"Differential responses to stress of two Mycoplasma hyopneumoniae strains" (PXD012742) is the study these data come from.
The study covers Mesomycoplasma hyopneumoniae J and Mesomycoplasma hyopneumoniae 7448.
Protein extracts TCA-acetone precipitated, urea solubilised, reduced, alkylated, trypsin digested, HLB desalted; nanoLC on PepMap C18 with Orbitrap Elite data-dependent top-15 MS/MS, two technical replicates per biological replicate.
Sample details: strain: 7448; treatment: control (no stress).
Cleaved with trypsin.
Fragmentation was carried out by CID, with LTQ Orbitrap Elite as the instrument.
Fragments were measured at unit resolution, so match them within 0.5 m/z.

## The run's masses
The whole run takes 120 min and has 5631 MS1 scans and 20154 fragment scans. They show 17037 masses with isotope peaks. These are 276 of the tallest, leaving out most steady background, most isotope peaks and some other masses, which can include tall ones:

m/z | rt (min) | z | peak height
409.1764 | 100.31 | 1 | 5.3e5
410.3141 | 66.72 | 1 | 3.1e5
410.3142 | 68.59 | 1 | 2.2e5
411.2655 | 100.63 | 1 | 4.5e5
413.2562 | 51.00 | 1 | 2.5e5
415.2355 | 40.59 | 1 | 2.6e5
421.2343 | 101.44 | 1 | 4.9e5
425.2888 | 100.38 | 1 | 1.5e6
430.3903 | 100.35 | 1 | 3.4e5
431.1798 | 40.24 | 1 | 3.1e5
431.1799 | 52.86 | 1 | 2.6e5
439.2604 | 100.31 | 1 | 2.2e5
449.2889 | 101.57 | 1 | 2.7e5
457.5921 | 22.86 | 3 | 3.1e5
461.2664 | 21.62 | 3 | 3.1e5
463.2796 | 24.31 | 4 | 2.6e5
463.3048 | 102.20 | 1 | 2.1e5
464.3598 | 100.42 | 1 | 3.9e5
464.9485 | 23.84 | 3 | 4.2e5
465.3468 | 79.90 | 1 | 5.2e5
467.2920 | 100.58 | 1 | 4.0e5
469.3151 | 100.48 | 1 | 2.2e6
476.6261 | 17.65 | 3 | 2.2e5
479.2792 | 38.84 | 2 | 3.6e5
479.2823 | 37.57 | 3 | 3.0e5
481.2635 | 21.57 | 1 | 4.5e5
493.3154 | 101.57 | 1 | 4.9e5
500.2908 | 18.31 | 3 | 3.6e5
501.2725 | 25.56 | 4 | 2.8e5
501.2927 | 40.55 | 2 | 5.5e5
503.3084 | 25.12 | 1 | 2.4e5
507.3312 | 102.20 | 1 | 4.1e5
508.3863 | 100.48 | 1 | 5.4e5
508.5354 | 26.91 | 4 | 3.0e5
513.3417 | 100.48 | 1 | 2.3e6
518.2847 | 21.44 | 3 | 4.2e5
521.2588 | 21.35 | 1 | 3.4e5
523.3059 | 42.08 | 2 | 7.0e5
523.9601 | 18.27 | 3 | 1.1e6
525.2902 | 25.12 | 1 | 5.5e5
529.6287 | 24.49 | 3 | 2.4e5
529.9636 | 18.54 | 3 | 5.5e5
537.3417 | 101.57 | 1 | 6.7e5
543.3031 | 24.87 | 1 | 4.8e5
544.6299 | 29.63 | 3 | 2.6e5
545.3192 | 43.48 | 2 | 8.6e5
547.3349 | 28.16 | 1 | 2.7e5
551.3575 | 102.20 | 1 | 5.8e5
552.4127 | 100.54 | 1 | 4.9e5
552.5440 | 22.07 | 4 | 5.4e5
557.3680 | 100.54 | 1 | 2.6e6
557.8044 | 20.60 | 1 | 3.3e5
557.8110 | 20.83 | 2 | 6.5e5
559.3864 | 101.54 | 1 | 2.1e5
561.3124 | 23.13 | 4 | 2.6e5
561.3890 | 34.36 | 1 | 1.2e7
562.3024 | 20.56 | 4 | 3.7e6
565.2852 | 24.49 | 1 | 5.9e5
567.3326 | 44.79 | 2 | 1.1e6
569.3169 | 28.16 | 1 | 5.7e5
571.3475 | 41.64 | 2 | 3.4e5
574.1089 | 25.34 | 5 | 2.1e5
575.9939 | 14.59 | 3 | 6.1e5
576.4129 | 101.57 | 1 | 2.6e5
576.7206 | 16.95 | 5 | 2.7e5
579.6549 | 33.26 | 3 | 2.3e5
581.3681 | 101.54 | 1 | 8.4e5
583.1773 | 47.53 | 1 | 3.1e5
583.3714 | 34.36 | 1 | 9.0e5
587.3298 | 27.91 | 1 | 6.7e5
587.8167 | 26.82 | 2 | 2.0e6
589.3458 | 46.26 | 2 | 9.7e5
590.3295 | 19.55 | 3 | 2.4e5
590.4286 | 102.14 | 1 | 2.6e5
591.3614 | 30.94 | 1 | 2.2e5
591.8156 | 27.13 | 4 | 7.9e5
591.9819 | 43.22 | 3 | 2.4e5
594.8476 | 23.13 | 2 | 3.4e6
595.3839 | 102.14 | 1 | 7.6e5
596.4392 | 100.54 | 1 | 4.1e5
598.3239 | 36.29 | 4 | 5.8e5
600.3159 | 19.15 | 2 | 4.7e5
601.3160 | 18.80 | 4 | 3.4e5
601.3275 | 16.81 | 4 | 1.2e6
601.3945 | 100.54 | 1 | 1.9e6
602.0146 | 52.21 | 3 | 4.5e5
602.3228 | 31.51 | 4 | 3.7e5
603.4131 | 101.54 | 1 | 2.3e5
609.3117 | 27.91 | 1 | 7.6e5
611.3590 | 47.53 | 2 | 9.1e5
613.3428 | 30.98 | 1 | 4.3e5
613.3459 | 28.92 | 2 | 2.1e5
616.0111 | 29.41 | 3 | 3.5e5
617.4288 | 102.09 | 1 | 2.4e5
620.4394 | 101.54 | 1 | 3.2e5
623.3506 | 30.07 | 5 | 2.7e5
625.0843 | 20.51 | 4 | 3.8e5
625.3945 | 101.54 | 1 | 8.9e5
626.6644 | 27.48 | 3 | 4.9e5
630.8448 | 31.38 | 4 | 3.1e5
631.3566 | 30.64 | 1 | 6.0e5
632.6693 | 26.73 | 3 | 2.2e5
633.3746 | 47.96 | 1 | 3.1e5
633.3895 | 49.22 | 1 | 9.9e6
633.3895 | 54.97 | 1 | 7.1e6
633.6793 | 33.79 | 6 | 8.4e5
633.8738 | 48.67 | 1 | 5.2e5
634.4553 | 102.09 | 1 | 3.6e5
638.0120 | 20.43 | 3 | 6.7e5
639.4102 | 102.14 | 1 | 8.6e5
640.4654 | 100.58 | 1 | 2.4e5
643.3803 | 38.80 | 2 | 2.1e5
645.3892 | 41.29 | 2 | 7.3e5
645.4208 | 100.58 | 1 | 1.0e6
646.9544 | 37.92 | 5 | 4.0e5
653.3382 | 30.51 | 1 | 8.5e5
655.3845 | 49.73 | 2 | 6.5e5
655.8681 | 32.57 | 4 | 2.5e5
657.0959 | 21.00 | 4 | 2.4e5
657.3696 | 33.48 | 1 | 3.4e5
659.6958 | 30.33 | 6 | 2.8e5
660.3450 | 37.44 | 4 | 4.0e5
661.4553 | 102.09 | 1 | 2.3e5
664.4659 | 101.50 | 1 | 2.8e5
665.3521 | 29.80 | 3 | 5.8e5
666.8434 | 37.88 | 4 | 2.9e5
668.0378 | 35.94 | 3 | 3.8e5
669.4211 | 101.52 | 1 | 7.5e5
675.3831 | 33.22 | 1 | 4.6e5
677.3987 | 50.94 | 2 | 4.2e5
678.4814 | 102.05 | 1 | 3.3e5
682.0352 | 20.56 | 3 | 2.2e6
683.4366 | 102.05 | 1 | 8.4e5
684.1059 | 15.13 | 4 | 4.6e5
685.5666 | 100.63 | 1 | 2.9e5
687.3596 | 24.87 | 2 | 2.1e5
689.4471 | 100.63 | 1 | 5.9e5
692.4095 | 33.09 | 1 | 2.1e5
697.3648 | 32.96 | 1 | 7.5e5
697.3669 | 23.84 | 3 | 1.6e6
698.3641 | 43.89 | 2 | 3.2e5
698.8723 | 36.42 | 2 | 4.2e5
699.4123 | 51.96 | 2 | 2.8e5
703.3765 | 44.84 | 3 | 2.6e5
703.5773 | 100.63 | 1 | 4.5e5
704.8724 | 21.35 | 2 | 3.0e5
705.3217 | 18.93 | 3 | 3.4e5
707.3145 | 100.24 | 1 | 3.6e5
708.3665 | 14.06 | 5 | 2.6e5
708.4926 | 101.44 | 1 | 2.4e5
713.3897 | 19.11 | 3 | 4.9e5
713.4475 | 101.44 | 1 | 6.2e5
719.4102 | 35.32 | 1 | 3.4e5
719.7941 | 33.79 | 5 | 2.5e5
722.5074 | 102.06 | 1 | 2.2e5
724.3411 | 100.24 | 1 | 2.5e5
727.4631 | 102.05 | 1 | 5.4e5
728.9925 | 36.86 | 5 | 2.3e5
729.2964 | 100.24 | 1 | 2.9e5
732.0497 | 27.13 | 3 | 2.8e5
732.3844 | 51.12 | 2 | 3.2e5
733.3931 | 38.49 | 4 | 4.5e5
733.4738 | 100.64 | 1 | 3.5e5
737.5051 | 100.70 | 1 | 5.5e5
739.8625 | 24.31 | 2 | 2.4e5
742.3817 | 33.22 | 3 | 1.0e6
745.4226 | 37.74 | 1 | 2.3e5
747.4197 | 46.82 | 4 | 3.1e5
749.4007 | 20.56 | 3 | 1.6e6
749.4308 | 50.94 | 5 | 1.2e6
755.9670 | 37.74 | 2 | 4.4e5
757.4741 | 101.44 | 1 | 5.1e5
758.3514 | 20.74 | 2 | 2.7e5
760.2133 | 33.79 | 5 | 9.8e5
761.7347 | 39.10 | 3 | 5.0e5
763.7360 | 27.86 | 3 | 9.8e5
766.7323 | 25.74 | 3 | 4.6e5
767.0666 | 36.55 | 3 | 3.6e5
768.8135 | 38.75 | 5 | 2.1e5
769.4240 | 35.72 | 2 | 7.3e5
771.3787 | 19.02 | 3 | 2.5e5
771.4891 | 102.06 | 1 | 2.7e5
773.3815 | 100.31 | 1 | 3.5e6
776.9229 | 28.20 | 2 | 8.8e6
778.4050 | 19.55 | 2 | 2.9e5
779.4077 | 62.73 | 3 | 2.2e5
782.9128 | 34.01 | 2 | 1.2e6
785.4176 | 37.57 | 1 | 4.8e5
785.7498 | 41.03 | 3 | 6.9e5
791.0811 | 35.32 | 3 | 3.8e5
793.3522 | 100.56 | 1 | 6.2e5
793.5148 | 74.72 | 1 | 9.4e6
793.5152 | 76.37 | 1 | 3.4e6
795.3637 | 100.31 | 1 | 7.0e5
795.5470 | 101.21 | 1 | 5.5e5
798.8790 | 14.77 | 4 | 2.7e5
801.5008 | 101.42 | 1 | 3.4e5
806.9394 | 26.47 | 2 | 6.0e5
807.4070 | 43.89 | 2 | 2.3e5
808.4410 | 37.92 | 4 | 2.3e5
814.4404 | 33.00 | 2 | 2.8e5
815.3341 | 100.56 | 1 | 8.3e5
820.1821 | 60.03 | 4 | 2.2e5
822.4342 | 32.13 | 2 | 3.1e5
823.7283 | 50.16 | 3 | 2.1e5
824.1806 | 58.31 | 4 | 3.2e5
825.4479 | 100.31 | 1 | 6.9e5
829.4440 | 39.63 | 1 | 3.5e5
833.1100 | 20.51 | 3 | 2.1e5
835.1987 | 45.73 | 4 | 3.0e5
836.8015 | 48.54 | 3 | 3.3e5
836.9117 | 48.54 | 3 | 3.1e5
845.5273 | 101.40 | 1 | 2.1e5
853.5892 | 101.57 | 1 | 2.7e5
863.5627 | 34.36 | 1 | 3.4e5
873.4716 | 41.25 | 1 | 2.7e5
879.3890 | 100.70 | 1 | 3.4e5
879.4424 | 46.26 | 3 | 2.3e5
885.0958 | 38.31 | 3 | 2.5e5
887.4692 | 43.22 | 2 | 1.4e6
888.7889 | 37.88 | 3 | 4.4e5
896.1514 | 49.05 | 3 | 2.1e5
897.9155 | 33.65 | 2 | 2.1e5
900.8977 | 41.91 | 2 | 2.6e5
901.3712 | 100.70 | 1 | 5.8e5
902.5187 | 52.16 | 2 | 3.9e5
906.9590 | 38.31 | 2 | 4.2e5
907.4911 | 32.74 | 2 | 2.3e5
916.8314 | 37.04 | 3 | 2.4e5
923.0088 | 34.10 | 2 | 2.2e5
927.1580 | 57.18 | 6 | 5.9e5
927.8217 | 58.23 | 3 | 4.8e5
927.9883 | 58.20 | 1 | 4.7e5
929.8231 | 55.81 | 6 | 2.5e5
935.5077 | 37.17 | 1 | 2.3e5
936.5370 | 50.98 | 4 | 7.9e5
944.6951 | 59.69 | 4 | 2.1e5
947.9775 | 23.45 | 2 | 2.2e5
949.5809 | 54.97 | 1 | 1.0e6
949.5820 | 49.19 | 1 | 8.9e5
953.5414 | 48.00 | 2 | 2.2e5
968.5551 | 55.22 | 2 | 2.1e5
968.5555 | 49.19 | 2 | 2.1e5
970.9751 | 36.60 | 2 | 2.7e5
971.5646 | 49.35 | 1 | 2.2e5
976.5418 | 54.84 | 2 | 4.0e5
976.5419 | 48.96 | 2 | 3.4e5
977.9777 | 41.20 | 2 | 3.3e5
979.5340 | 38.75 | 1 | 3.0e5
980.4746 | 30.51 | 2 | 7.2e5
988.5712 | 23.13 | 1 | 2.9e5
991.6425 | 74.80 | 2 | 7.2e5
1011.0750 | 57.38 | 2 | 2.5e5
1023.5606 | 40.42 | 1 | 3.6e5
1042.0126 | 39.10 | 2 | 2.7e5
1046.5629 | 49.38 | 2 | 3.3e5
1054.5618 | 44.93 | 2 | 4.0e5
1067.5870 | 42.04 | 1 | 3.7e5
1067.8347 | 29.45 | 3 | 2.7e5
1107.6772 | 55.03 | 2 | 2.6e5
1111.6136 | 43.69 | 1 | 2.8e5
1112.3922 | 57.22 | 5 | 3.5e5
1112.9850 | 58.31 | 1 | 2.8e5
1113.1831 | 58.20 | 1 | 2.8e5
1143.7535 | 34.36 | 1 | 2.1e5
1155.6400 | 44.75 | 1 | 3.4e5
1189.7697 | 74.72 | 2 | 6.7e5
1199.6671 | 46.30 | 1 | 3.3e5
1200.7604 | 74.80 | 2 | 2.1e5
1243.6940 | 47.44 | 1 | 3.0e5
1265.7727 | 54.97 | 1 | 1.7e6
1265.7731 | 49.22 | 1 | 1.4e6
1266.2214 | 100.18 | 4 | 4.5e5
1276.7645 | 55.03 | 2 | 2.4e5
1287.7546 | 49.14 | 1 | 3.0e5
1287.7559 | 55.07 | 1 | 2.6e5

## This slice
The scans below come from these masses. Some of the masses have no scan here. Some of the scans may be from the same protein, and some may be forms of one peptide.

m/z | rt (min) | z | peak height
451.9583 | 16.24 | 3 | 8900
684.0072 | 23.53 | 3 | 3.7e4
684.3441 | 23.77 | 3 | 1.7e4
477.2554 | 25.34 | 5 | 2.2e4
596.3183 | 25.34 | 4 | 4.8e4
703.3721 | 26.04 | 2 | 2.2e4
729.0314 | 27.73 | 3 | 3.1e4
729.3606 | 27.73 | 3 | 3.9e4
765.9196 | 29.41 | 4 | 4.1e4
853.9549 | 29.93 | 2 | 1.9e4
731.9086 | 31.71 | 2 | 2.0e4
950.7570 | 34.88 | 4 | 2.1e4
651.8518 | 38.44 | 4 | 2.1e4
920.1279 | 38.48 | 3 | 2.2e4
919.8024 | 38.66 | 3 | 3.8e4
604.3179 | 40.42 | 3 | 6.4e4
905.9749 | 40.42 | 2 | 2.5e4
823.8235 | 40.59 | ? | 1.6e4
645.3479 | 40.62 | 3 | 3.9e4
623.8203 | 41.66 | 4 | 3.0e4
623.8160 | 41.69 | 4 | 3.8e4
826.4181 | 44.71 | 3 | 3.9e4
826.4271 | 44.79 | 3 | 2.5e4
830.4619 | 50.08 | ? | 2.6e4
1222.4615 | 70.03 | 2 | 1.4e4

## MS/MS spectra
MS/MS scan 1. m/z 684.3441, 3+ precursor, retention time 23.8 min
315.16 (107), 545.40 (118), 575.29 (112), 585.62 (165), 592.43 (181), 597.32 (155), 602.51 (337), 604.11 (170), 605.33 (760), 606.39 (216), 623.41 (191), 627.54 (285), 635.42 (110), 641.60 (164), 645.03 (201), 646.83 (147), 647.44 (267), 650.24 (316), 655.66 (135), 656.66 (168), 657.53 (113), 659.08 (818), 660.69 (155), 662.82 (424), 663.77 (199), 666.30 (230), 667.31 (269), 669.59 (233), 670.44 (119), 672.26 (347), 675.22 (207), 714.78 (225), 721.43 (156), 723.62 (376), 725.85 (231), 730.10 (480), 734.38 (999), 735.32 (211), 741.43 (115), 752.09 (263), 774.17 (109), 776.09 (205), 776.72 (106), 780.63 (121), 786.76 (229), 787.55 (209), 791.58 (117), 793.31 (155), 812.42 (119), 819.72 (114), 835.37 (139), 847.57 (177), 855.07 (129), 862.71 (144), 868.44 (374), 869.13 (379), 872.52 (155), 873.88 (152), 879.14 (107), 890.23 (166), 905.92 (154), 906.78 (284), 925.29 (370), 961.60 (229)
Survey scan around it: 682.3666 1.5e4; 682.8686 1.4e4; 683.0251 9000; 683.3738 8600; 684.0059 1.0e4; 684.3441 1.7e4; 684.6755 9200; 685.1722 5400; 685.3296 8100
Assignments: 734.38 -> y(6); 659.08 -> b(12)++; 605.33 -> y(5); 730.10 -> y(13)++; 723.62 -> b(13)++; 868.44 -> y(15)++; 925.29 -> y(16)++; 602.51 -> b(11)++; 752.09 -> b(14)++; 961.60 -> y(8); 606.39 -> y(5) isotope; 735.32 -> y(6) isotope; 592.43 -> b(5); 847.57 -> y(7); 890.23 -> b(16)++; 545.40 -> b(10)++; 575.29 -> b(5)-NH3; 315.16 -> b(3)
Ranked matches:
* SNLYNPKNSANIEGFEPR as its M+1 isotope - highly likely, 95%
Source protein: LemA family protein (MHP7448_0335, Q4A832)

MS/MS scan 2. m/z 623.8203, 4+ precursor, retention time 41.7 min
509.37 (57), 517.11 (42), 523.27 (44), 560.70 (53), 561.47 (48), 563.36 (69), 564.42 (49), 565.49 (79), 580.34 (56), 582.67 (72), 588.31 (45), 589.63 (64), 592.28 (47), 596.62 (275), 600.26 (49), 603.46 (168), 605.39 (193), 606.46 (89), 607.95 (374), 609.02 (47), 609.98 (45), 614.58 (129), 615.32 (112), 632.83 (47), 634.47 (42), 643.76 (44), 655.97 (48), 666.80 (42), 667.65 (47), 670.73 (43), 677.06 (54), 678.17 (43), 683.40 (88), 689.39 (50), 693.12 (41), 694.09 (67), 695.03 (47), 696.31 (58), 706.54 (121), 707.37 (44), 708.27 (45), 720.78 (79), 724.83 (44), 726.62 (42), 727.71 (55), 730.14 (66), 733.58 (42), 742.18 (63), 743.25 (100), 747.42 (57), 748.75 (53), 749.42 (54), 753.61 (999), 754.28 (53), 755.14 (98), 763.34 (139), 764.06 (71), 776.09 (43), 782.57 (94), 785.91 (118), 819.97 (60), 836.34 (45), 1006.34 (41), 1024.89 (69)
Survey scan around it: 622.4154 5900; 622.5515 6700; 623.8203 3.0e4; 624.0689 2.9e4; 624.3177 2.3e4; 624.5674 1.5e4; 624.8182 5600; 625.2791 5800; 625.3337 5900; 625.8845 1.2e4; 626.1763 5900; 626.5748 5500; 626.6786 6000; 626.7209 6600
Assignments: 753.61 -> y(19)+++; 763.34 -> y(13)++; 706.54 -> y(12)++; 743.25 -> b(13)-H2O++ or b(19)-H2O+++; 782.57 -> y(20)+++; 683.40 -> y(17)+++; 747.42 -> y(6); 592.28 -> b(5)
Ranked matches:
* M[Oxidation]SPLFDFLNFSTSKNEKLETK - almost certain, 99%
Source protein: Lppt protein (MHP7448_0372, Q4A7Z6)

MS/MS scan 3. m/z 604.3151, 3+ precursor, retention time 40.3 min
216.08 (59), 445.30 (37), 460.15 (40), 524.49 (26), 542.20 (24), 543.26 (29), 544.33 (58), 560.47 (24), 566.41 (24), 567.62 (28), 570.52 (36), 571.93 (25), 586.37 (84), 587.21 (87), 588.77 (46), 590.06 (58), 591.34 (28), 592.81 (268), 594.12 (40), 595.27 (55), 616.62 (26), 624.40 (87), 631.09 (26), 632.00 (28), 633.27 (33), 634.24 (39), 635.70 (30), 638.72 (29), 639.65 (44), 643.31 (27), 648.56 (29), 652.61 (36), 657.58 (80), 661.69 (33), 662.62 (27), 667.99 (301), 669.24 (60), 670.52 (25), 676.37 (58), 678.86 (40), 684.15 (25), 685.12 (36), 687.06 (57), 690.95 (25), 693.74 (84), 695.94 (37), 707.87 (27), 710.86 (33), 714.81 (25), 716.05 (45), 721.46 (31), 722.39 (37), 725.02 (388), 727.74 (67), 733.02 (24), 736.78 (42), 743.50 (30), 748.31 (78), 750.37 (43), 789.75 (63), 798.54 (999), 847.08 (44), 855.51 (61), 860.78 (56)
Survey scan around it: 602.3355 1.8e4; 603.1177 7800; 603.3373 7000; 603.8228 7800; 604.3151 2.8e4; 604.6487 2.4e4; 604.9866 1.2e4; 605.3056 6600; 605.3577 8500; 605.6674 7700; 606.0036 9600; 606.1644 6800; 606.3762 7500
Assignments: 798.54 -> y(14)++; 725.02 -> y(13)++; 667.99 -> y(12)++; 624.40 -> y(11)++; 216.08 -> b(2); 544.33 -> y(5); 445.30 -> y(4)
Ranked matches:
* TNFNSAEFDKLVANLK - almost certain, 99%
Source protein: Lppt protein (MHP7448_0372, Q4A7Z6)

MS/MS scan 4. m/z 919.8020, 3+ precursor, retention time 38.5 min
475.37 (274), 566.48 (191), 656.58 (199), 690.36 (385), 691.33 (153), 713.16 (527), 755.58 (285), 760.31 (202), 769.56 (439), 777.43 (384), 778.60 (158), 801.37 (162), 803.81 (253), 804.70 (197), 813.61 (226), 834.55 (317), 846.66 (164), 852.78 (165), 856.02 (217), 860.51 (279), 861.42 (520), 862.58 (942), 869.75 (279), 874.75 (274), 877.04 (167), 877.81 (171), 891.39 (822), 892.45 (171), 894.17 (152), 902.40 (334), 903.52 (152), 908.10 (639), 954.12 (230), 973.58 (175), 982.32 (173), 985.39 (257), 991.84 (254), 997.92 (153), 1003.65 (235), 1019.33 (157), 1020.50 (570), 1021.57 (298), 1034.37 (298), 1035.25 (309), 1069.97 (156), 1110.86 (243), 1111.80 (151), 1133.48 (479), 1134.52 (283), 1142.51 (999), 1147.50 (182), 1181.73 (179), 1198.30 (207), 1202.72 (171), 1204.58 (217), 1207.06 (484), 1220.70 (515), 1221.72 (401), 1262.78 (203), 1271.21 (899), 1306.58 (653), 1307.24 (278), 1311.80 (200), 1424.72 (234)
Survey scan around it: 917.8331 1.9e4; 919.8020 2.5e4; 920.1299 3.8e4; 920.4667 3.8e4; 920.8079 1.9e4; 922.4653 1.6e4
Assignments: 1142.51 -> b(22)++; 891.39 -> y(8); 1306.58 -> b(25)++; 1020.50 -> y(9); 713.16 -> b(14)++; 1220.70 -> y(11); 1207.06 -> b(23)++; 1133.48 -> y(10); 769.56 -> b(15)++; 1221.72 -> y(11) isotope; 690.36 -> y(6); 777.43 -> y(7); 834.55 -> b(8); 1021.57 -> y(9) isotope; 1134.52 -> y(10) isotope; 869.75 -> b(17)++; 860.51 -> b(17)-H2O++; 475.37 -> y(4); 1424.72 -> b(14); 1204.58 -> y(23)++; 760.31 -> y(7)-NH3 or b(15)-H2O++; 1147.50 -> y(22)++; 1181.73 -> b(11); 892.45 -> y(8) isotope; 778.60 -> y(7) isotope; 1019.33 -> y(19)++; 691.33 -> y(6) isotope
Ranked matches:
* VHLDQAGIYLAEGGISLENSSQEQAK - almost certain, 99%
Source protein: Lppt protein (MHP7448_0372, Q4A7Z6)

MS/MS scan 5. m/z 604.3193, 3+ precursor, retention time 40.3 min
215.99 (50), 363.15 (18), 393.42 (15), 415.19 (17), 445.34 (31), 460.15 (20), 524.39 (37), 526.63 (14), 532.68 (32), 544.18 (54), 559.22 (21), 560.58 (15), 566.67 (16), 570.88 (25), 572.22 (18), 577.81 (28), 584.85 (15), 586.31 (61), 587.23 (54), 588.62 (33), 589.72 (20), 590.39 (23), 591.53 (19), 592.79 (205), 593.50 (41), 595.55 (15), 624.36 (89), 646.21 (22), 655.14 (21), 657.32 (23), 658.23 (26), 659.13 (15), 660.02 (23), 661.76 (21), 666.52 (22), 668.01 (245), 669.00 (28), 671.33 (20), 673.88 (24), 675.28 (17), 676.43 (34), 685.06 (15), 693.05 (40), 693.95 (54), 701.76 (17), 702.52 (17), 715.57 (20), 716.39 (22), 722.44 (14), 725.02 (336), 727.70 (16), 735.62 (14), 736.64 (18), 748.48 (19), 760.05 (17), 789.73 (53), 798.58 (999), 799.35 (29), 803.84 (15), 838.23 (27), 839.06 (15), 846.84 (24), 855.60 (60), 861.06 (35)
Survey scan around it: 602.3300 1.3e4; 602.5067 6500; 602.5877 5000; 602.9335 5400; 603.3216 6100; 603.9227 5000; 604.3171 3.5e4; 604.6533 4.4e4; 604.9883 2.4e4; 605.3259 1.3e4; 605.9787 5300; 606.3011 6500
Same precursor as scan 3 and at about the same time. The peaks in common include scan 3's b(2), y(4), y(5), y(11)++, y(12)++, y(13)++ and y(14)++.
Assignments: 798.58 -> y(14)++; 725.02 -> y(13)++; 668.01 -> y(12)++; 624.36 -> y(11)++; 855.60 -> y(15)++; 544.18 -> y(5); 215.99 -> b(2); 524.39 -> y(9)++; 445.34 -> y(4); 577.81 -> b(10)++; 657.32 -> y(6)
Ranked matches:
* TNFNSAEFDKLVANLK - almost certain, 99%
Source protein: Lppt protein (MHP7448_0372, Q4A7Z6)

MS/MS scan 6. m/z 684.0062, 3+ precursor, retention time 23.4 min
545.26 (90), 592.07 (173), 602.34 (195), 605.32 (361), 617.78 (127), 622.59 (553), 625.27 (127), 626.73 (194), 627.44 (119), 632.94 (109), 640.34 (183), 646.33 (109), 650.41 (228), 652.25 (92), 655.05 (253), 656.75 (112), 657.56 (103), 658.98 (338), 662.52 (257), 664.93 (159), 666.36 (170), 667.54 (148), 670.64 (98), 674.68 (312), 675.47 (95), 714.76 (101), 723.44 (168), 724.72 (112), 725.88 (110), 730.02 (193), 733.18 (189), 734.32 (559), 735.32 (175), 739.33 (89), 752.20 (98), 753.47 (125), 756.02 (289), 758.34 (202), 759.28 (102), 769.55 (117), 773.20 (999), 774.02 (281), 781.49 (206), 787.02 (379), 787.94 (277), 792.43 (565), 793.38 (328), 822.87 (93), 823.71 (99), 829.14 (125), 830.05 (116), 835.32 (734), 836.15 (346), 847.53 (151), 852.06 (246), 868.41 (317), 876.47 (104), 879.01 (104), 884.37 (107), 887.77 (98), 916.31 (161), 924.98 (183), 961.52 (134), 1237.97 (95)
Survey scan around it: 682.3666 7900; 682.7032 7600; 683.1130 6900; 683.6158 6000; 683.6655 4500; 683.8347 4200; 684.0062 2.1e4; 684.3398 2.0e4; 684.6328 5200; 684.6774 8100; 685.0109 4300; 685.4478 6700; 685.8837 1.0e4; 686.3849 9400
Assignments: 734.32 -> y(6); 787.02 -> y(14)++; 605.32 -> y(5); 658.98 -> b(12)++; 868.41 -> y(15)++; 602.34 -> b(11)++; 730.02 -> y(13)++; 924.98 -> y(16)++; 735.32 -> y(6) isotope; 723.44 -> b(13)++; 847.53 -> y(7); 961.52 -> y(8); 752.20 -> b(14)++; 545.26 -> b(10)++
Ranked matches:
* SNLYNPKNSANIEGFEPR - almost certain, 99%
Source protein: LemA family protein (MHP7448_0335, Q4A832)

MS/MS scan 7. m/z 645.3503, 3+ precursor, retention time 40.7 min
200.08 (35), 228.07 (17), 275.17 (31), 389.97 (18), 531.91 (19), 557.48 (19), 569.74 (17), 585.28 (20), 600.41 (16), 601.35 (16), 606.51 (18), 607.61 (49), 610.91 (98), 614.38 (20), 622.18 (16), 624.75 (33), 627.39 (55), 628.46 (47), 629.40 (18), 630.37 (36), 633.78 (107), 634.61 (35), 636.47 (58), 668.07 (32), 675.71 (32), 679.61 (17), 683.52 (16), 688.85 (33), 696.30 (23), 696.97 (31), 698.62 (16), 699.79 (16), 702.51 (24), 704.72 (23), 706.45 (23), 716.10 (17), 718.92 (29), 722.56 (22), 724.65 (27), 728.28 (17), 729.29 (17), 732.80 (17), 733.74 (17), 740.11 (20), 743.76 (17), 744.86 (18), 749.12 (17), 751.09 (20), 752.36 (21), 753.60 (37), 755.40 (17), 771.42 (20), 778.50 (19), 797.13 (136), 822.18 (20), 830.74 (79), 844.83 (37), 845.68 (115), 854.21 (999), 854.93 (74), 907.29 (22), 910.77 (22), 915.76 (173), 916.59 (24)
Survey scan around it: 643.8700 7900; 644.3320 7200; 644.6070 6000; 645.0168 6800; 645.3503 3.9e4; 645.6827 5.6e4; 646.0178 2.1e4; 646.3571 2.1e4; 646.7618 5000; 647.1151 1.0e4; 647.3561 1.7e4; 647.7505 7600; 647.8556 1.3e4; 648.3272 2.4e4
Assignments: 854.21 -> y(14)++; 797.13 -> y(13)++; 633.78 -> b(11)-H2O++; 753.60 -> y(12)++; 200.08 -> a(2); 688.85 -> y(11)++; 275.17 -> y(2); 910.77 -> y(15)++
Ranked matches:
* NINSEIEKIDQLFDKK - almost certain, 99%
Source protein: Ribosome recycling factor (frr, Q4A7I9)

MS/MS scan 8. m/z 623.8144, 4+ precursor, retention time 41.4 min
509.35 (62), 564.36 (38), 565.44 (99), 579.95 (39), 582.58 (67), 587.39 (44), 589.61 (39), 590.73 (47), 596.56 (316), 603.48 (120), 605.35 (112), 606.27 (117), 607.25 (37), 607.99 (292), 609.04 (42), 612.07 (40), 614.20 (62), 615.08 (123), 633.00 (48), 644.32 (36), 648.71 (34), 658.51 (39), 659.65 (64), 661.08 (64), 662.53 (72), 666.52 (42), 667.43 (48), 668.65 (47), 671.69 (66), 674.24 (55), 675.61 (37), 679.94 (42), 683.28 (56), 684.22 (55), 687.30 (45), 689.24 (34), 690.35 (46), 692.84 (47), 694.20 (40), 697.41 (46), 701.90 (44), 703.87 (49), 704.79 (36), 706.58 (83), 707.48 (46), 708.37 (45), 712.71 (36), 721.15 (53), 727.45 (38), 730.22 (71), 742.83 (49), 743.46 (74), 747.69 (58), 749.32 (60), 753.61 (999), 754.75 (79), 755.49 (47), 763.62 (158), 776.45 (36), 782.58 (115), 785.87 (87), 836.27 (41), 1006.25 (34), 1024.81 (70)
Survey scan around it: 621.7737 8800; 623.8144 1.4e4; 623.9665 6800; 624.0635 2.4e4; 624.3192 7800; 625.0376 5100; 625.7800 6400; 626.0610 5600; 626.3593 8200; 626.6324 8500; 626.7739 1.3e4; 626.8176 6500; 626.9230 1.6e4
The same precursor as scan 2 and at about the same time. Recurring here: that scan's y(12)++, y(13)++, y(19)+++ and y(20)+++.
Assignments: 753.61 -> y(19)+++; 763.62 -> y(13)++; 615.08 -> b(10)++; 606.27 -> b(10)-H2O++ or b(10)-NH3++; 782.58 -> y(20)+++; 706.58 -> y(12)++
Ranked matches:
* M[Oxidation]SPLFDFLNFSTSKNEKLETK - almost certain, 99%
Source protein: Lppt protein (MHP7448_0372, Q4A7Z6)

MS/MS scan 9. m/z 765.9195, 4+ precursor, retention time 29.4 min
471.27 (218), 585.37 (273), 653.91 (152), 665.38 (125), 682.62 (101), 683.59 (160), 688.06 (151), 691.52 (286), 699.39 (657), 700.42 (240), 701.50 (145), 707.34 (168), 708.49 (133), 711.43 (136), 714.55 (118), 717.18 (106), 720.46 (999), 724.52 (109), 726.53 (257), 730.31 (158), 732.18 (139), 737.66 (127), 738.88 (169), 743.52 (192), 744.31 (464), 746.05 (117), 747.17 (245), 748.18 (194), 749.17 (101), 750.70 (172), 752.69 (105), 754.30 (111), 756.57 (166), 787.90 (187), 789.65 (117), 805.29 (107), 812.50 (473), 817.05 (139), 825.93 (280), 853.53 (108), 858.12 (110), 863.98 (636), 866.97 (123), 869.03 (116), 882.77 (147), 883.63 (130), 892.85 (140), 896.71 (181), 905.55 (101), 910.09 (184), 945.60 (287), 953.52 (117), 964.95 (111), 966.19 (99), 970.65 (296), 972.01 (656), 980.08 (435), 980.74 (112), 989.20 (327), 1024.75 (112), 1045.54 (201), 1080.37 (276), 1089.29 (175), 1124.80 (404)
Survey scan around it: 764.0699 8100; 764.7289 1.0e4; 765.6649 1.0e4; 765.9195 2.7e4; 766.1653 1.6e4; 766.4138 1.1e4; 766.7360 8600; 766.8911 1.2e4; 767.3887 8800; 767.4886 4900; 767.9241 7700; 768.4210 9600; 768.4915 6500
Assignments: 699.39 -> y(6); 972.01 -> b(27)+++; 863.98 -> b(24)+++; 812.50 -> y(7); 980.08 -> b(18)-H2O++; 1124.80 -> b(21)++; 989.20 -> b(18)++; 970.65 -> y(9); 945.60 -> b(17)++; 585.37 -> y(5); 700.42 -> y(6) isotope; 471.27 -> y(4); 1045.54 -> b(19)++; 910.09 -> b(16)++; 1089.29 -> b(20)++; 953.52 -> y(9)-NH3 or y(26)+++; 853.53 -> b(15)++
Ranked matches:
* SNITTTTEKYQNKPVLASISALNNPNLK as its M+1 isotope - about even, 50%
* SNITTTTEKYQNKPVIASISALNNPNLK as its M+1 isotope - about even, 50%
I/L variants: identical fragment masses.
Source protein: Lppt protein (MHP7448_0372, Q4A7Z6)

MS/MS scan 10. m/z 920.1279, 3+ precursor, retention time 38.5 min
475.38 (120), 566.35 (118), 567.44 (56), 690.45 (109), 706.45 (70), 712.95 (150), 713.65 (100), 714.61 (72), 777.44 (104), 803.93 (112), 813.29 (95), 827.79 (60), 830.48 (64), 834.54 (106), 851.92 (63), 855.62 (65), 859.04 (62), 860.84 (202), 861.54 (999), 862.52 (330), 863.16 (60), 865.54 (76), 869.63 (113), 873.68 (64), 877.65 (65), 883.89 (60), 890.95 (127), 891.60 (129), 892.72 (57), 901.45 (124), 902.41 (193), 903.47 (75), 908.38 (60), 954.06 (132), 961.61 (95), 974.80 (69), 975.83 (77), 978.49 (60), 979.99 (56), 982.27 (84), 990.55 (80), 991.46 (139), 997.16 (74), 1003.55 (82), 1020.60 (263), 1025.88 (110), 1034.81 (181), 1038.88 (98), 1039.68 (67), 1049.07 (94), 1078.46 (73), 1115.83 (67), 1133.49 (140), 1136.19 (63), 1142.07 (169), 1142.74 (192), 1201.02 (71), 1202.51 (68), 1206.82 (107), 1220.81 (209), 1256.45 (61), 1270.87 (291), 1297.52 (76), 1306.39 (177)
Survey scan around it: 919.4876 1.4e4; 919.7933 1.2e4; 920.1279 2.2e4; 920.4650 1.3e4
Assignments: 1270.87 -> b(24)++; 1020.60 -> y(9); 1220.81 -> y(11); 1034.81 -> b(20)++; 1306.39 -> b(25)++; 1142.07 -> b(22)++; 712.95 -> b(14)++; 1133.49 -> y(10) or b(22)-H2O++; 991.46 -> b(19)++; 891.60 -> y(8); 475.38 -> y(4); 869.63 -> b(17)++; 690.45 -> y(6); 1206.82 -> b(23)++; 834.54 -> b(8); 777.44 -> y(7); 813.29 -> b(16)++; 982.27 -> b(19)-H2O++; 1003.55 -> y(9)-NH3; 892.72 -> y(8) isotope
Ranked matches:
* VHLDQAGIYLAEGGISLENSSQEQAK as its M+1 isotope - highly likely, 90%
* VHLDQ[Deamidated]AGIYLAEGGISLENSSQEQAK - less likely, 5%
Deamidation and a 13C precursor both add about 1 Da.
Source protein: Lppt protein (MHP7448_0372, Q4A7Z6)

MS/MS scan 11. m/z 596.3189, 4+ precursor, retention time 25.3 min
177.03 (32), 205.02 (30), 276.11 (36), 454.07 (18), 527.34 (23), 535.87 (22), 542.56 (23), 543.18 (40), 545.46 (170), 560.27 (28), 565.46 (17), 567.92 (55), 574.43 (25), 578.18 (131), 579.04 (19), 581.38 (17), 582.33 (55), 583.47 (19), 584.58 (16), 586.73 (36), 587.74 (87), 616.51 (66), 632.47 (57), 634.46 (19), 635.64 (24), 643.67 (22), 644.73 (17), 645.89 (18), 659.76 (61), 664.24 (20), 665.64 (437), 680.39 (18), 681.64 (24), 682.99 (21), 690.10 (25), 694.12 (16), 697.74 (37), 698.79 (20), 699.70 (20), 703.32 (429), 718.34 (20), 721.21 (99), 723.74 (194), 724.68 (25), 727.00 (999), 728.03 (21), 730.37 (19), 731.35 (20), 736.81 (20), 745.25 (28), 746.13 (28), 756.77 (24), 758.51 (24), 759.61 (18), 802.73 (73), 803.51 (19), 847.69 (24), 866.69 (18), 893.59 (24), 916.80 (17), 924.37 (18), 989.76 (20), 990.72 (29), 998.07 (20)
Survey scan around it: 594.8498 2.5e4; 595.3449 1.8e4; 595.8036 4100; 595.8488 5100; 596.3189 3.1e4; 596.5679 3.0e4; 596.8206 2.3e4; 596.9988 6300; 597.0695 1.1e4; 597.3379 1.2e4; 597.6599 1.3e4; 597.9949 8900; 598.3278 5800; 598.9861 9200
Assignments: 727.00 -> y(18)+++; 665.64 -> y(16)+++ or b(17)+++; 703.32 -> y(17)+++ or b(18)+++; 578.18 -> y(14)+++; 721.21 -> y(18)-NH3+++ or y(18)-H2O+++; 632.47 -> y(10)++; 177.03 -> a(2); 205.02 -> b(2); 560.27 -> b(10)++; 690.10 -> y(11)++; 893.59 -> y(7)
Ranked matches:
* GFALFDKPKDNQKYNNILEK - almost certain, 99%
Source protein: Lppt protein (MHP7448_0372, Q4A7Z6)

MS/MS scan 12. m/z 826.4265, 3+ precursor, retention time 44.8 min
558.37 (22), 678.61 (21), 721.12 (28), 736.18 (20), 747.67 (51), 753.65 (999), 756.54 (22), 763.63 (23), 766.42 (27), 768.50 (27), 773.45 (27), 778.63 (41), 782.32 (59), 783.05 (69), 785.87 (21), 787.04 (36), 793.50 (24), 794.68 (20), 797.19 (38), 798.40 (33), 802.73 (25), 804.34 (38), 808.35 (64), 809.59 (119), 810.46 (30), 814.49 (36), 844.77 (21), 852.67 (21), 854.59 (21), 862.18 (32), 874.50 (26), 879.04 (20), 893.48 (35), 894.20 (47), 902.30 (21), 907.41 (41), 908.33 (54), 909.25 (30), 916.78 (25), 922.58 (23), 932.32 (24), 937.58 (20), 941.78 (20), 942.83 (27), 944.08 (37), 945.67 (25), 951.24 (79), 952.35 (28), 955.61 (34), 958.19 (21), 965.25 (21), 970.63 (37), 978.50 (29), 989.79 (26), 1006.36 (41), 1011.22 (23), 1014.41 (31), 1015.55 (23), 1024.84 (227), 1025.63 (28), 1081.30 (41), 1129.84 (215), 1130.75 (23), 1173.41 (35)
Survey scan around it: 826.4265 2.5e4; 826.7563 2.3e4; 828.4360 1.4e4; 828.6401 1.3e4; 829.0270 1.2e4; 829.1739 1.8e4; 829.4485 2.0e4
Assignments: 753.65 -> y(19)+++; 1024.84 -> y(17)++; 1129.84 -> y(19)++
Ranked matches:
* MSPLFDFLNFSTSKNEKLETK as its M+1 isotope - more likely than not, 65%
* MSPLFDFLNFSTSKN[Deamidated]EKLETK - less likely, 10%
* other - less likely, 25%
Deamidation and a 13C precursor both add about 1 Da.
Source protein: Lppt protein (MHP7448_0372, Q4A7Z6), if the peptide is right

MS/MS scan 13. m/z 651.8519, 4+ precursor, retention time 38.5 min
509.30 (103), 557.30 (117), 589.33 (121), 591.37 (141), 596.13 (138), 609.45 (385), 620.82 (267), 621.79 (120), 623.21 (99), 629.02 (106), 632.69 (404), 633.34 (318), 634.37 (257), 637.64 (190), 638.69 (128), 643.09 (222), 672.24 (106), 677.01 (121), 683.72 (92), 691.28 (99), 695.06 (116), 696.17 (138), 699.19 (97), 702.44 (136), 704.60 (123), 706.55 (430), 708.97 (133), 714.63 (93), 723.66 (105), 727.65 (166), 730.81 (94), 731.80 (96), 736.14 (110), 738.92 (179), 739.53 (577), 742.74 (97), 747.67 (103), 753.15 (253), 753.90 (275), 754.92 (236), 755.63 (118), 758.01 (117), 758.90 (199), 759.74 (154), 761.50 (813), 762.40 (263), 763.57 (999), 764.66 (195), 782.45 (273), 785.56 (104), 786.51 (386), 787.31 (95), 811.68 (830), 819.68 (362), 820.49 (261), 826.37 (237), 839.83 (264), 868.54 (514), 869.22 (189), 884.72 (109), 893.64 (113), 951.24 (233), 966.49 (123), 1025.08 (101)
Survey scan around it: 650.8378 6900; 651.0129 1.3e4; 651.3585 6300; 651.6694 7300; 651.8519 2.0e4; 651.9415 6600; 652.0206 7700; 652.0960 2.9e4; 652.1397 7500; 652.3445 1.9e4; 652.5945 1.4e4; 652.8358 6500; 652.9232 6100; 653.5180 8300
Assignments: 763.57 -> y(13)++; 706.55 -> y(12)++; 632.69 -> y(11)++; 786.51 -> b(20)+++; 951.24 -> y(16)++; 966.49 -> b(8); 557.30 -> b(5); 893.64 -> y(15)++; 714.63 -> b(12)++
Ranked matches:
* KMSPLFDFLNFSTSKNEKLETK - highly likely, 90%
Source protein: Lppt protein (MHP7448_0372, Q4A7Z6)

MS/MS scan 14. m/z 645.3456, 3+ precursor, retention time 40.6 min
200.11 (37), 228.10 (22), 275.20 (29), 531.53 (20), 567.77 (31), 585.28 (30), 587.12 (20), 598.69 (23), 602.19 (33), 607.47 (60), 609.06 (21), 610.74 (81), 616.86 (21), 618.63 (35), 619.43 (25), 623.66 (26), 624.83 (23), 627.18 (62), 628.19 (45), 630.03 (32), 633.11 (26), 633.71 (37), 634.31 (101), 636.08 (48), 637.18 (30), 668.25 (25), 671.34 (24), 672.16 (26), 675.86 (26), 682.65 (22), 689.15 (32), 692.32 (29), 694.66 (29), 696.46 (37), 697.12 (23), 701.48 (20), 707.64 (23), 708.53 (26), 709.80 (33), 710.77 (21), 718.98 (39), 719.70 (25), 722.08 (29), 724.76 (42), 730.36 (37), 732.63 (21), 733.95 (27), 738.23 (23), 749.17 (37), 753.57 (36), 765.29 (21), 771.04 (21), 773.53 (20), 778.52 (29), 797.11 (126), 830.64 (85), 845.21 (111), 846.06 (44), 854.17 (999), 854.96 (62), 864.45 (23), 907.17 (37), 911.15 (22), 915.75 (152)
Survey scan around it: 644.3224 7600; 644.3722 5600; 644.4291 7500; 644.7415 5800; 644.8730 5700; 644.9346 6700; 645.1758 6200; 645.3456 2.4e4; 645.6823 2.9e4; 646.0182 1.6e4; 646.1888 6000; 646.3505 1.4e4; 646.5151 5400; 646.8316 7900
Same precursor as scan 7 and at about the same time. Shared peaks include that scan's y(2), y(13)++ and y(14)++.
Assignments: 854.17 -> y(14)++; 797.11 -> y(13)++; 845.21 -> y(14)-H2O++; 634.31 -> b(11)-NH3++ or b(11)-H2O++; 830.64 -> b(14)++; 200.11 -> a(2); 778.52 -> y(6); 275.20 -> y(2); 671.34 -> b(6); 228.10 -> b(2)
Ranked matches:
* NINSEIEKIDQLFDKK - almost certain, 99%
Source protein: Ribosome recycling factor (frr, Q4A7I9)

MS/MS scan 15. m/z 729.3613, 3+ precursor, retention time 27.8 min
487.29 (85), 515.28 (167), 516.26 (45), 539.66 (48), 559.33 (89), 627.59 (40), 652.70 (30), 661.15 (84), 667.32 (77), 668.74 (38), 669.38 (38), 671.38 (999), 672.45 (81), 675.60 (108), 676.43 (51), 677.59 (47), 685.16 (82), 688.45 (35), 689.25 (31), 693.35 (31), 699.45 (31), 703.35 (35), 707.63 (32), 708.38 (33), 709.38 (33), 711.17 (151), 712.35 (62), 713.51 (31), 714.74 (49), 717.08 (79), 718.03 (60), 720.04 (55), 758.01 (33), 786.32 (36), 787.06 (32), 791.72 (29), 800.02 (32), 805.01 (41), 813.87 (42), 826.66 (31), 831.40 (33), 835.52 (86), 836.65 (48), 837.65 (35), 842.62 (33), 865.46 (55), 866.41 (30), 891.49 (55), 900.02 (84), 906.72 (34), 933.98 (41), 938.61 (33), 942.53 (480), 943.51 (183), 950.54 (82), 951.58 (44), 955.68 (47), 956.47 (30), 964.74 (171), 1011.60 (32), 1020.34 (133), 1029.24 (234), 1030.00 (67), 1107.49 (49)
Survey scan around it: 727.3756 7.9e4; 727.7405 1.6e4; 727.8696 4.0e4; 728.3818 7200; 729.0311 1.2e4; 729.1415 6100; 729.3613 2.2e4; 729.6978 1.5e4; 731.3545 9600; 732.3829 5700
Assignments: 1029.24 -> y(17)++; 964.74 -> y(16)++; 1020.34 -> b(17)++ or y(17)-H2O++; 559.33 -> y(5); 835.52 -> y(7); 661.15 -> y(11)++; 900.02 -> y(15)++; 950.54 -> y(8); 672.45 -> y(6); 865.46 -> b(7); 1107.49 -> b(9); 836.65 -> y(7) isotope; 951.58 -> y(8) isotope; 813.87 -> b(13)++; 866.41 -> b(7) isotope
Ranked matches:
* KEEFSEDLEKDYLGQVQK as its M+1 isotope - almost certain, 99%
Source protein: Ribosome recycling factor (frr, Q4A7I9)

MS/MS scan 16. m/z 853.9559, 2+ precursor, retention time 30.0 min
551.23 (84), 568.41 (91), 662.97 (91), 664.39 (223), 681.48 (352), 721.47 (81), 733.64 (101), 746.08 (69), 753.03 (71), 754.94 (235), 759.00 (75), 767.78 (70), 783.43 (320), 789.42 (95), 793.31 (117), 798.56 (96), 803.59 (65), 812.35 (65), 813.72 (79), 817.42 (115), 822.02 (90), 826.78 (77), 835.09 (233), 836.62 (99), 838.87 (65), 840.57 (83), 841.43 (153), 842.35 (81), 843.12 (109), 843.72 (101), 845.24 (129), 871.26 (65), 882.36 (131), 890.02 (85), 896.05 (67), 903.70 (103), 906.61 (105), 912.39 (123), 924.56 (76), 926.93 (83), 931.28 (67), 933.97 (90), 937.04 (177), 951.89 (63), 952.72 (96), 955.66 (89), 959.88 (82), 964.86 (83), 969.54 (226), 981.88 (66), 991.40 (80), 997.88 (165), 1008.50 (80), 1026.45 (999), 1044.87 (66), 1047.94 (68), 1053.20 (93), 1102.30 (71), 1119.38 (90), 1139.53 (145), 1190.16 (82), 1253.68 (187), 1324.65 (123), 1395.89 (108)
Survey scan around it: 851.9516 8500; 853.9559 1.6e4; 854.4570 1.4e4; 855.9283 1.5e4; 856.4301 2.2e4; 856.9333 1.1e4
Assignments: 1026.45 -> y(10); 681.48 -> b(7); 783.43 -> y(7); 754.94 -> y(15)++; 969.54 -> y(9); 664.39 -> b(7)-NH3; 1253.68 -> y(12); 1139.53 -> y(11); 882.36 -> y(8); 845.24 -> parent-H2O++; 1324.65 -> y(13); 906.61 -> b(10)-H2O; 662.97 -> y(13)++; 568.41 -> b(6); 721.47 -> b(8)-NH3; 1008.50 -> y(10)-H2O; 924.56 -> b(10); 746.08 -> y(15)-H2O++
Ranked matches:
* VVIAANIGSVEDSYAAK - almost certain, 99%
Source protein: Phosphoenolpyruvate-protein phosphotransferase (ptsI, Q4A7Q0)

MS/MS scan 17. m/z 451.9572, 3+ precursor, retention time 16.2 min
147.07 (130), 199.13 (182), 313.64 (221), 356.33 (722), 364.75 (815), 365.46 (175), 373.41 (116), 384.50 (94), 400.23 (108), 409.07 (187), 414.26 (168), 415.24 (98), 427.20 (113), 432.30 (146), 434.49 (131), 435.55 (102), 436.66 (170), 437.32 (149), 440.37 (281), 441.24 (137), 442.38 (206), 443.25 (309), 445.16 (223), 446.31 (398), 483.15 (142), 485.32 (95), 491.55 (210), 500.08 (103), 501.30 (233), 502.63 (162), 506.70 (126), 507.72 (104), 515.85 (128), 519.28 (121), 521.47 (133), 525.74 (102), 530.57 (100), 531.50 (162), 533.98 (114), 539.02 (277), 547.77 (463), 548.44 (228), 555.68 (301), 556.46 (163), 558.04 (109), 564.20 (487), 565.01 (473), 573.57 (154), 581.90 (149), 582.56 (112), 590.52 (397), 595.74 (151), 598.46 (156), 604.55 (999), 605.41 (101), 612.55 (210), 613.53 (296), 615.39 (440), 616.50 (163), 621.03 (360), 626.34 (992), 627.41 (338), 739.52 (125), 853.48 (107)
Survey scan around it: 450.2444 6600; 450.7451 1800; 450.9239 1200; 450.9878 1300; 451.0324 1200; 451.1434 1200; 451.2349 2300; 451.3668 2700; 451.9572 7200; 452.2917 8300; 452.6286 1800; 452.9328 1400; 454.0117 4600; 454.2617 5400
Assignments: 604.55 -> b(10)++; 626.34 -> b(5); 364.75 -> y(6)++; 564.20 -> y(9)++; 547.77 -> b(9)++; 615.39 -> y(5); 446.31 -> parent-H2O+++; 621.03 -> y(10)++; 627.41 -> b(5) isotope; 501.30 -> y(4); 313.64 -> b(5)++; 491.55 -> b(8)++; 199.13 -> a(2); 616.50 -> y(5) isotope; 147.07 -> y(1); 739.52 -> b(6); 373.41 -> y(3); 427.20 -> b(7)++; 853.48 -> b(7)
Ranked matches:
* LIRQDINKLIK - highly likely, 95%
Source protein: Ribosome recycling factor (frr, Q4A7I9)

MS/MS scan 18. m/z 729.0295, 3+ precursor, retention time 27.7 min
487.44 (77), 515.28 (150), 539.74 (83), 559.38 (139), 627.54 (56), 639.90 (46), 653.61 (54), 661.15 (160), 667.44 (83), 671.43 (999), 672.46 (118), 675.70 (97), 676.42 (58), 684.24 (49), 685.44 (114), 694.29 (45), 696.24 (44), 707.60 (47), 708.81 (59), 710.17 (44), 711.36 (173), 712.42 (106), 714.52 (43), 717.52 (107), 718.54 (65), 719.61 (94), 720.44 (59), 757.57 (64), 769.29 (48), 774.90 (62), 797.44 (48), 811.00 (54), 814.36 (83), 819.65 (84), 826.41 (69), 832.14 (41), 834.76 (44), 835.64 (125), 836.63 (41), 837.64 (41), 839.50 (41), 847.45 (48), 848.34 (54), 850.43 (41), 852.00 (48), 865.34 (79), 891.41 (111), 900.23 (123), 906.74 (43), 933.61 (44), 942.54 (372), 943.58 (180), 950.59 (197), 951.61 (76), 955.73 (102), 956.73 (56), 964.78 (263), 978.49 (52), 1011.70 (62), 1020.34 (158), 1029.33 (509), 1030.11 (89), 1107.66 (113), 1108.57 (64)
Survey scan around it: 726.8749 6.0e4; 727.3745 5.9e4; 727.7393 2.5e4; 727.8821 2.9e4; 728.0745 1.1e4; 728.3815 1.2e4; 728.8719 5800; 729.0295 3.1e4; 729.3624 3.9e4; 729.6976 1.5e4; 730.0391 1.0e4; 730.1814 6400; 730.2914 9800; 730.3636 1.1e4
Assignments: 1029.33 -> y(17)++; 964.78 -> y(16)++; 950.59 -> y(8); 661.15 -> y(11)++; 1020.34 -> b(17)++ or y(17)-H2O++; 559.38 -> y(5); 835.64 -> y(7); 900.23 -> y(15)++; 672.46 -> y(6); 1107.66 -> b(9); 814.36 -> b(13)++; 539.74 -> y(9)++; 865.34 -> b(7); 951.61 -> y(8) isotope; 757.57 -> b(12)++; 1108.57 -> b(9) isotope; 978.49 -> b(8); 847.45 -> b(7)-H2O; 836.63 -> y(7) isotope
Ranked matches:
* KEEFSEDLEKDYLGQVQK - almost certain, 99%
Source protein: Ribosome recycling factor (frr, Q4A7I9)

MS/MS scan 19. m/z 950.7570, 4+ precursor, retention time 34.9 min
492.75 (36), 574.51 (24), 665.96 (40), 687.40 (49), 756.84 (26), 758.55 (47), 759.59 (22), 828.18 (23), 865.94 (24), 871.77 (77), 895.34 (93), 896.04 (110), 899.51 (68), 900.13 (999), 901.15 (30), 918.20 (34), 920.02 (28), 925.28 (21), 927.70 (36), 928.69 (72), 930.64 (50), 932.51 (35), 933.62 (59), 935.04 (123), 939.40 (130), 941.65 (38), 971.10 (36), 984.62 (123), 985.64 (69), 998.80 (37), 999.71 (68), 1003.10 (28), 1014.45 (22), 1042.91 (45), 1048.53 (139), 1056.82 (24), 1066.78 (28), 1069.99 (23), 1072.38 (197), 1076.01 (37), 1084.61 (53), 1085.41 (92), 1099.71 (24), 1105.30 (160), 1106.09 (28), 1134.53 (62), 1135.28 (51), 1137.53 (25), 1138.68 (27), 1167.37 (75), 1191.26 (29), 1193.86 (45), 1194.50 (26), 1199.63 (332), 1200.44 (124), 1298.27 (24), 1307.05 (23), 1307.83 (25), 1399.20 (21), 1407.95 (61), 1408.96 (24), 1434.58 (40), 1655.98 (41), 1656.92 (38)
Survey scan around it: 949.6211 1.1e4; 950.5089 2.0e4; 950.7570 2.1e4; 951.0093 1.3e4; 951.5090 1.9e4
Assignments: no assignments
Ranked matches: unknown

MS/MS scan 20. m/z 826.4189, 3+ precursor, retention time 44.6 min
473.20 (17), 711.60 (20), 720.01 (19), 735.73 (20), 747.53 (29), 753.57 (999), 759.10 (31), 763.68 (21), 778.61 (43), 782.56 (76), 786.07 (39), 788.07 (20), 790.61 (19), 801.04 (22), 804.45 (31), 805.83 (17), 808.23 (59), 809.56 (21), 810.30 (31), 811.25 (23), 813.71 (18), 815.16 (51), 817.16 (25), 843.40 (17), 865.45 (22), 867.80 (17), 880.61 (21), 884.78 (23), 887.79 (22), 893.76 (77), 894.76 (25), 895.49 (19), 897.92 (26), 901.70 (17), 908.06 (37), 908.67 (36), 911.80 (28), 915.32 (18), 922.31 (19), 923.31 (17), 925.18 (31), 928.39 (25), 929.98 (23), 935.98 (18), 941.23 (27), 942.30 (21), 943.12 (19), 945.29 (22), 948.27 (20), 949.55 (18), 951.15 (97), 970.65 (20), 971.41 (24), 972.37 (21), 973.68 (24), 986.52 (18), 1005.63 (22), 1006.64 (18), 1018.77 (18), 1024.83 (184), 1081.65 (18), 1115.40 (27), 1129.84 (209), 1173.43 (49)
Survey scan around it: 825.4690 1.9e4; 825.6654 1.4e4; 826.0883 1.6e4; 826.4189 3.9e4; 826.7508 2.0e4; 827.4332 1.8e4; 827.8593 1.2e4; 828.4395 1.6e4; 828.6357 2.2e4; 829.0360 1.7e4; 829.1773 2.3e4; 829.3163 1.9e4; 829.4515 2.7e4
Assignments: 753.57 -> y(19)+++; 1129.84 -> y(19)++; 1024.83 -> y(17)++; 951.15 -> y(16)++ or b(8); 747.53 -> y(6)
Ranked matches:
* MSPLFDFLNFSTSKN[Deamidated]EKLETK - about even, 40%
* MSPLFDFLN[Deamidated]FSTSKNEKLETK - less likely, 35%
* MSPLFDFLNFSTSKNEKLETK as its M+1 isotope - less likely, 10%
* other - less likely, 15%
Source protein: Lppt protein (MHP7448_0372, Q4A7Z6)

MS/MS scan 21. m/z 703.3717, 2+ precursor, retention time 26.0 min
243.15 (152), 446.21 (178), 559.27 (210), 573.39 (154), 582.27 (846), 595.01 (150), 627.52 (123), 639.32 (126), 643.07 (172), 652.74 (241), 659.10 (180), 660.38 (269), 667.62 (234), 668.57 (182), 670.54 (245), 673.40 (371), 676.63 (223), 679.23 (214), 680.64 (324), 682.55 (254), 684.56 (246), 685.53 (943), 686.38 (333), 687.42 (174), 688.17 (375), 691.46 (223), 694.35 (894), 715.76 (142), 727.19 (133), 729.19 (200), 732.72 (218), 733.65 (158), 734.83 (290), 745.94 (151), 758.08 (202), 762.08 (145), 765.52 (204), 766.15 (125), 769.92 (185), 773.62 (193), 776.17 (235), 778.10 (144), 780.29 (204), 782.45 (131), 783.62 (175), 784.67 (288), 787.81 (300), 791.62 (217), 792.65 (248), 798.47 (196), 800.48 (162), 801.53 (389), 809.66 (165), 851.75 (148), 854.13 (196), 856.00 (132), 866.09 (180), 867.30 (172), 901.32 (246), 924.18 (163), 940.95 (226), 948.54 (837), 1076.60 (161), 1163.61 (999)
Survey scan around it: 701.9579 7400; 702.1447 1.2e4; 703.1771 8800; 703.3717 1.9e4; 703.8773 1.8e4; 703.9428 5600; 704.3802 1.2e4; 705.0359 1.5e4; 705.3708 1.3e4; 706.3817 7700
Assignments: 1163.61 -> y(10); 694.35 -> parent-H2O++; 582.27 -> y(10)++; 948.54 -> y(8); 801.53 -> y(7); 673.40 -> y(6); 559.27 -> y(5); 446.21 -> y(4); 1076.60 -> y(9); 243.15 -> b(2)
Ranked matches:
* IESQFQNLDLAK - almost certain, 99%
Source protein: Lppt protein (MHP7448_0372, Q4A7Z6)

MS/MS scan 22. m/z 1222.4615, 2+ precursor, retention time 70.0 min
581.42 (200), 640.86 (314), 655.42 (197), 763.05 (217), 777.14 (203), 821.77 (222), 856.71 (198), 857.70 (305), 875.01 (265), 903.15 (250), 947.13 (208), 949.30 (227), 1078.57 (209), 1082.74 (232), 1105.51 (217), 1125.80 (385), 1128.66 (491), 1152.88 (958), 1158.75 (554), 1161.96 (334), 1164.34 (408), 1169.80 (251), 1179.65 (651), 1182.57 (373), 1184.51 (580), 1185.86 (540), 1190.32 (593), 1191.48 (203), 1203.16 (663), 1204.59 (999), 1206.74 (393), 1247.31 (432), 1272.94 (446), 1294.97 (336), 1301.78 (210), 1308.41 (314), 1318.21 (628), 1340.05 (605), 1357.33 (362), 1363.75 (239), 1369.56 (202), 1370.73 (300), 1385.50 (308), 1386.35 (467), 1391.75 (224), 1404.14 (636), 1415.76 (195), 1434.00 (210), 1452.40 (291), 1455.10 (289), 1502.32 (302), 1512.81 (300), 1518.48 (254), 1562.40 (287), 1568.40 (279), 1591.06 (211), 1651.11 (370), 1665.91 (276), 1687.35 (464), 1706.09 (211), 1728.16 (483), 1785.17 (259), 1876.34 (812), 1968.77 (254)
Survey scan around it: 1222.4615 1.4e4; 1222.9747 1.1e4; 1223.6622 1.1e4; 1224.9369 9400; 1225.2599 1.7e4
Assignments: no assignments
Ranked matches: unassigned

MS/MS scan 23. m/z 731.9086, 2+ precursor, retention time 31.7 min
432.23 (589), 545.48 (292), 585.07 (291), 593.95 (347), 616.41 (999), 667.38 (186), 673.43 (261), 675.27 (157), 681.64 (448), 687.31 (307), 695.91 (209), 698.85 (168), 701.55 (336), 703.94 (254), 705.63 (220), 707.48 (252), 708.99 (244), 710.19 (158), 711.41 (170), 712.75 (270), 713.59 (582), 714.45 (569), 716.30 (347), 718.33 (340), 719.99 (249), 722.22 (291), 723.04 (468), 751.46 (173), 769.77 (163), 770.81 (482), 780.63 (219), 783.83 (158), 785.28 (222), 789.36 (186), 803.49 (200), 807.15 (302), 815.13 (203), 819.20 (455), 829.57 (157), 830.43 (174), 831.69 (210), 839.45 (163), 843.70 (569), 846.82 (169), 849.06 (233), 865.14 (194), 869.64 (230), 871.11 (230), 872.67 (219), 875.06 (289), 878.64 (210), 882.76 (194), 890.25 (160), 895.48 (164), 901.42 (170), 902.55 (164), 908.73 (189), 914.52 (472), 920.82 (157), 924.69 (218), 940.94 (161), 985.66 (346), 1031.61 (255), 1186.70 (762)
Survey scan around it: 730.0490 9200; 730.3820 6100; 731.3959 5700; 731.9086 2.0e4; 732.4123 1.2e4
Assignments: 616.41 -> y(6); 1186.70 -> y(13); 432.23 -> y(4); 843.70 -> y(8); 914.52 -> y(9); 723.04 -> parent-H2O++; 593.95 -> y(13)++; 985.66 -> y(10); 545.48 -> y(5); 1031.61 -> b(11); 830.43 -> b(9)-NH3; 901.42 -> b(10)-NH3
Ranked matches:
* YIGGSAANIAIGLSR - almost certain, 99%
Source protein: 5-dehydro-2-deoxygluconokinase (iolC, Q4A8D9)

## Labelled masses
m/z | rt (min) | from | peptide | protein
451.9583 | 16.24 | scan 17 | LIRQDINKLIK | frr
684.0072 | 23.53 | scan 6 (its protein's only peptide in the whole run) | SNLYNPKNSANIEGFEPR | LemA family protein (Q4A832) (rests on one peptide)
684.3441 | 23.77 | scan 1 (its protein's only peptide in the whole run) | SNLYNPKNSANIEGFEPR as its M+1 isotope | LemA family protein (Q4A832) (rests on one peptide)
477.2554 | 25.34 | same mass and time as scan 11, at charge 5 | GFALFDKPKDNQKYNNILEK | Lppt protein (Q4A7Z6)
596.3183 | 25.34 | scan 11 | GFALFDKPKDNQKYNNILEK | Lppt protein (Q4A7Z6)
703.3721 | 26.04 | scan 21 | IESQFQNLDLAK | Lppt protein (Q4A7Z6)
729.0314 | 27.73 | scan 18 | KEEFSEDLEKDYLGQVQK | frr
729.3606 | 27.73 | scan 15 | KEEFSEDLEKDYLGQVQK as its M+1 isotope | frr
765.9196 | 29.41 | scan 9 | SNITTTTEKYQNKPVLASISALNNPNLK as its M+1 isotope (I or L uncertain) | Lppt protein (Q4A7Z6)
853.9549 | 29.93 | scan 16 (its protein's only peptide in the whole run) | VVIAANIGSVEDSYAAK | ptsI (rests on one peptide)
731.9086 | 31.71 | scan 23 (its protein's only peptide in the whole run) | YIGGSAANIAIGLSR | iolC (rests on one peptide)
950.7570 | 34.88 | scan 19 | unknown | -
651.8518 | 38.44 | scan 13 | KMSPLFDFLNFSTSKNEKLETK | Lppt protein (Q4A7Z6)
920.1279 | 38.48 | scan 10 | VHLDQAGIYLAEGGISLENSSQEQAK as its M+1 isotope | Lppt protein (Q4A7Z6)
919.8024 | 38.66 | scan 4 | VHLDQAGIYLAEGGISLENSSQEQAK | Lppt protein (Q4A7Z6)
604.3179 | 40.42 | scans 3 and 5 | TNFNSAEFDKLVANLK | Lppt protein (Q4A7Z6)
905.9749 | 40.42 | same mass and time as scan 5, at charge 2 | TNFNSAEFDKLVANLK | Lppt protein (Q4A7Z6)
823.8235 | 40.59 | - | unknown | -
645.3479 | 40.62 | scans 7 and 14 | NINSEIEKIDQLFDKK | frr
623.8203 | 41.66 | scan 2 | M[Oxidation]SPLFDFLNFSTSKNEKLETK | Lppt protein (Q4A7Z6)
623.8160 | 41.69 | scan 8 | M[Oxidation]SPLFDFLNFSTSKNEKLETK | Lppt protein (Q4A7Z6)
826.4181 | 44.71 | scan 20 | MSPLFDFLNFSTSKN[Deamidated]EKLETK (modification uncertain) | Lppt protein (Q4A7Z6)
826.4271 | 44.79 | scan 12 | MSPLFDFLNFSTSKNEKLETK as its M+1 isotope (uncertain) | Lppt protein (Q4A7Z6), if the peptide is right
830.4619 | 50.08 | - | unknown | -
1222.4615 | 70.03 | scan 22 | unknown | -

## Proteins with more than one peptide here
- Scans 2, 3, 4, 5, 8, 9, 10, 11, 13, 20 and 21: 7 peptides of Lppt protein (MHP7448_0372, Q4A7Z6). These scans cover residues 58-73, 492-513, 656-683, 698-723, 887-898 and 931-950 of its 957 residues. Scan 12 may belong here too.
- Scans 7, 14, 15, 17 and 18: 3 peptides of Ribosome recycling factor (frr, Q4A7I9). These scans cover residues 135-179 of its 186 residues.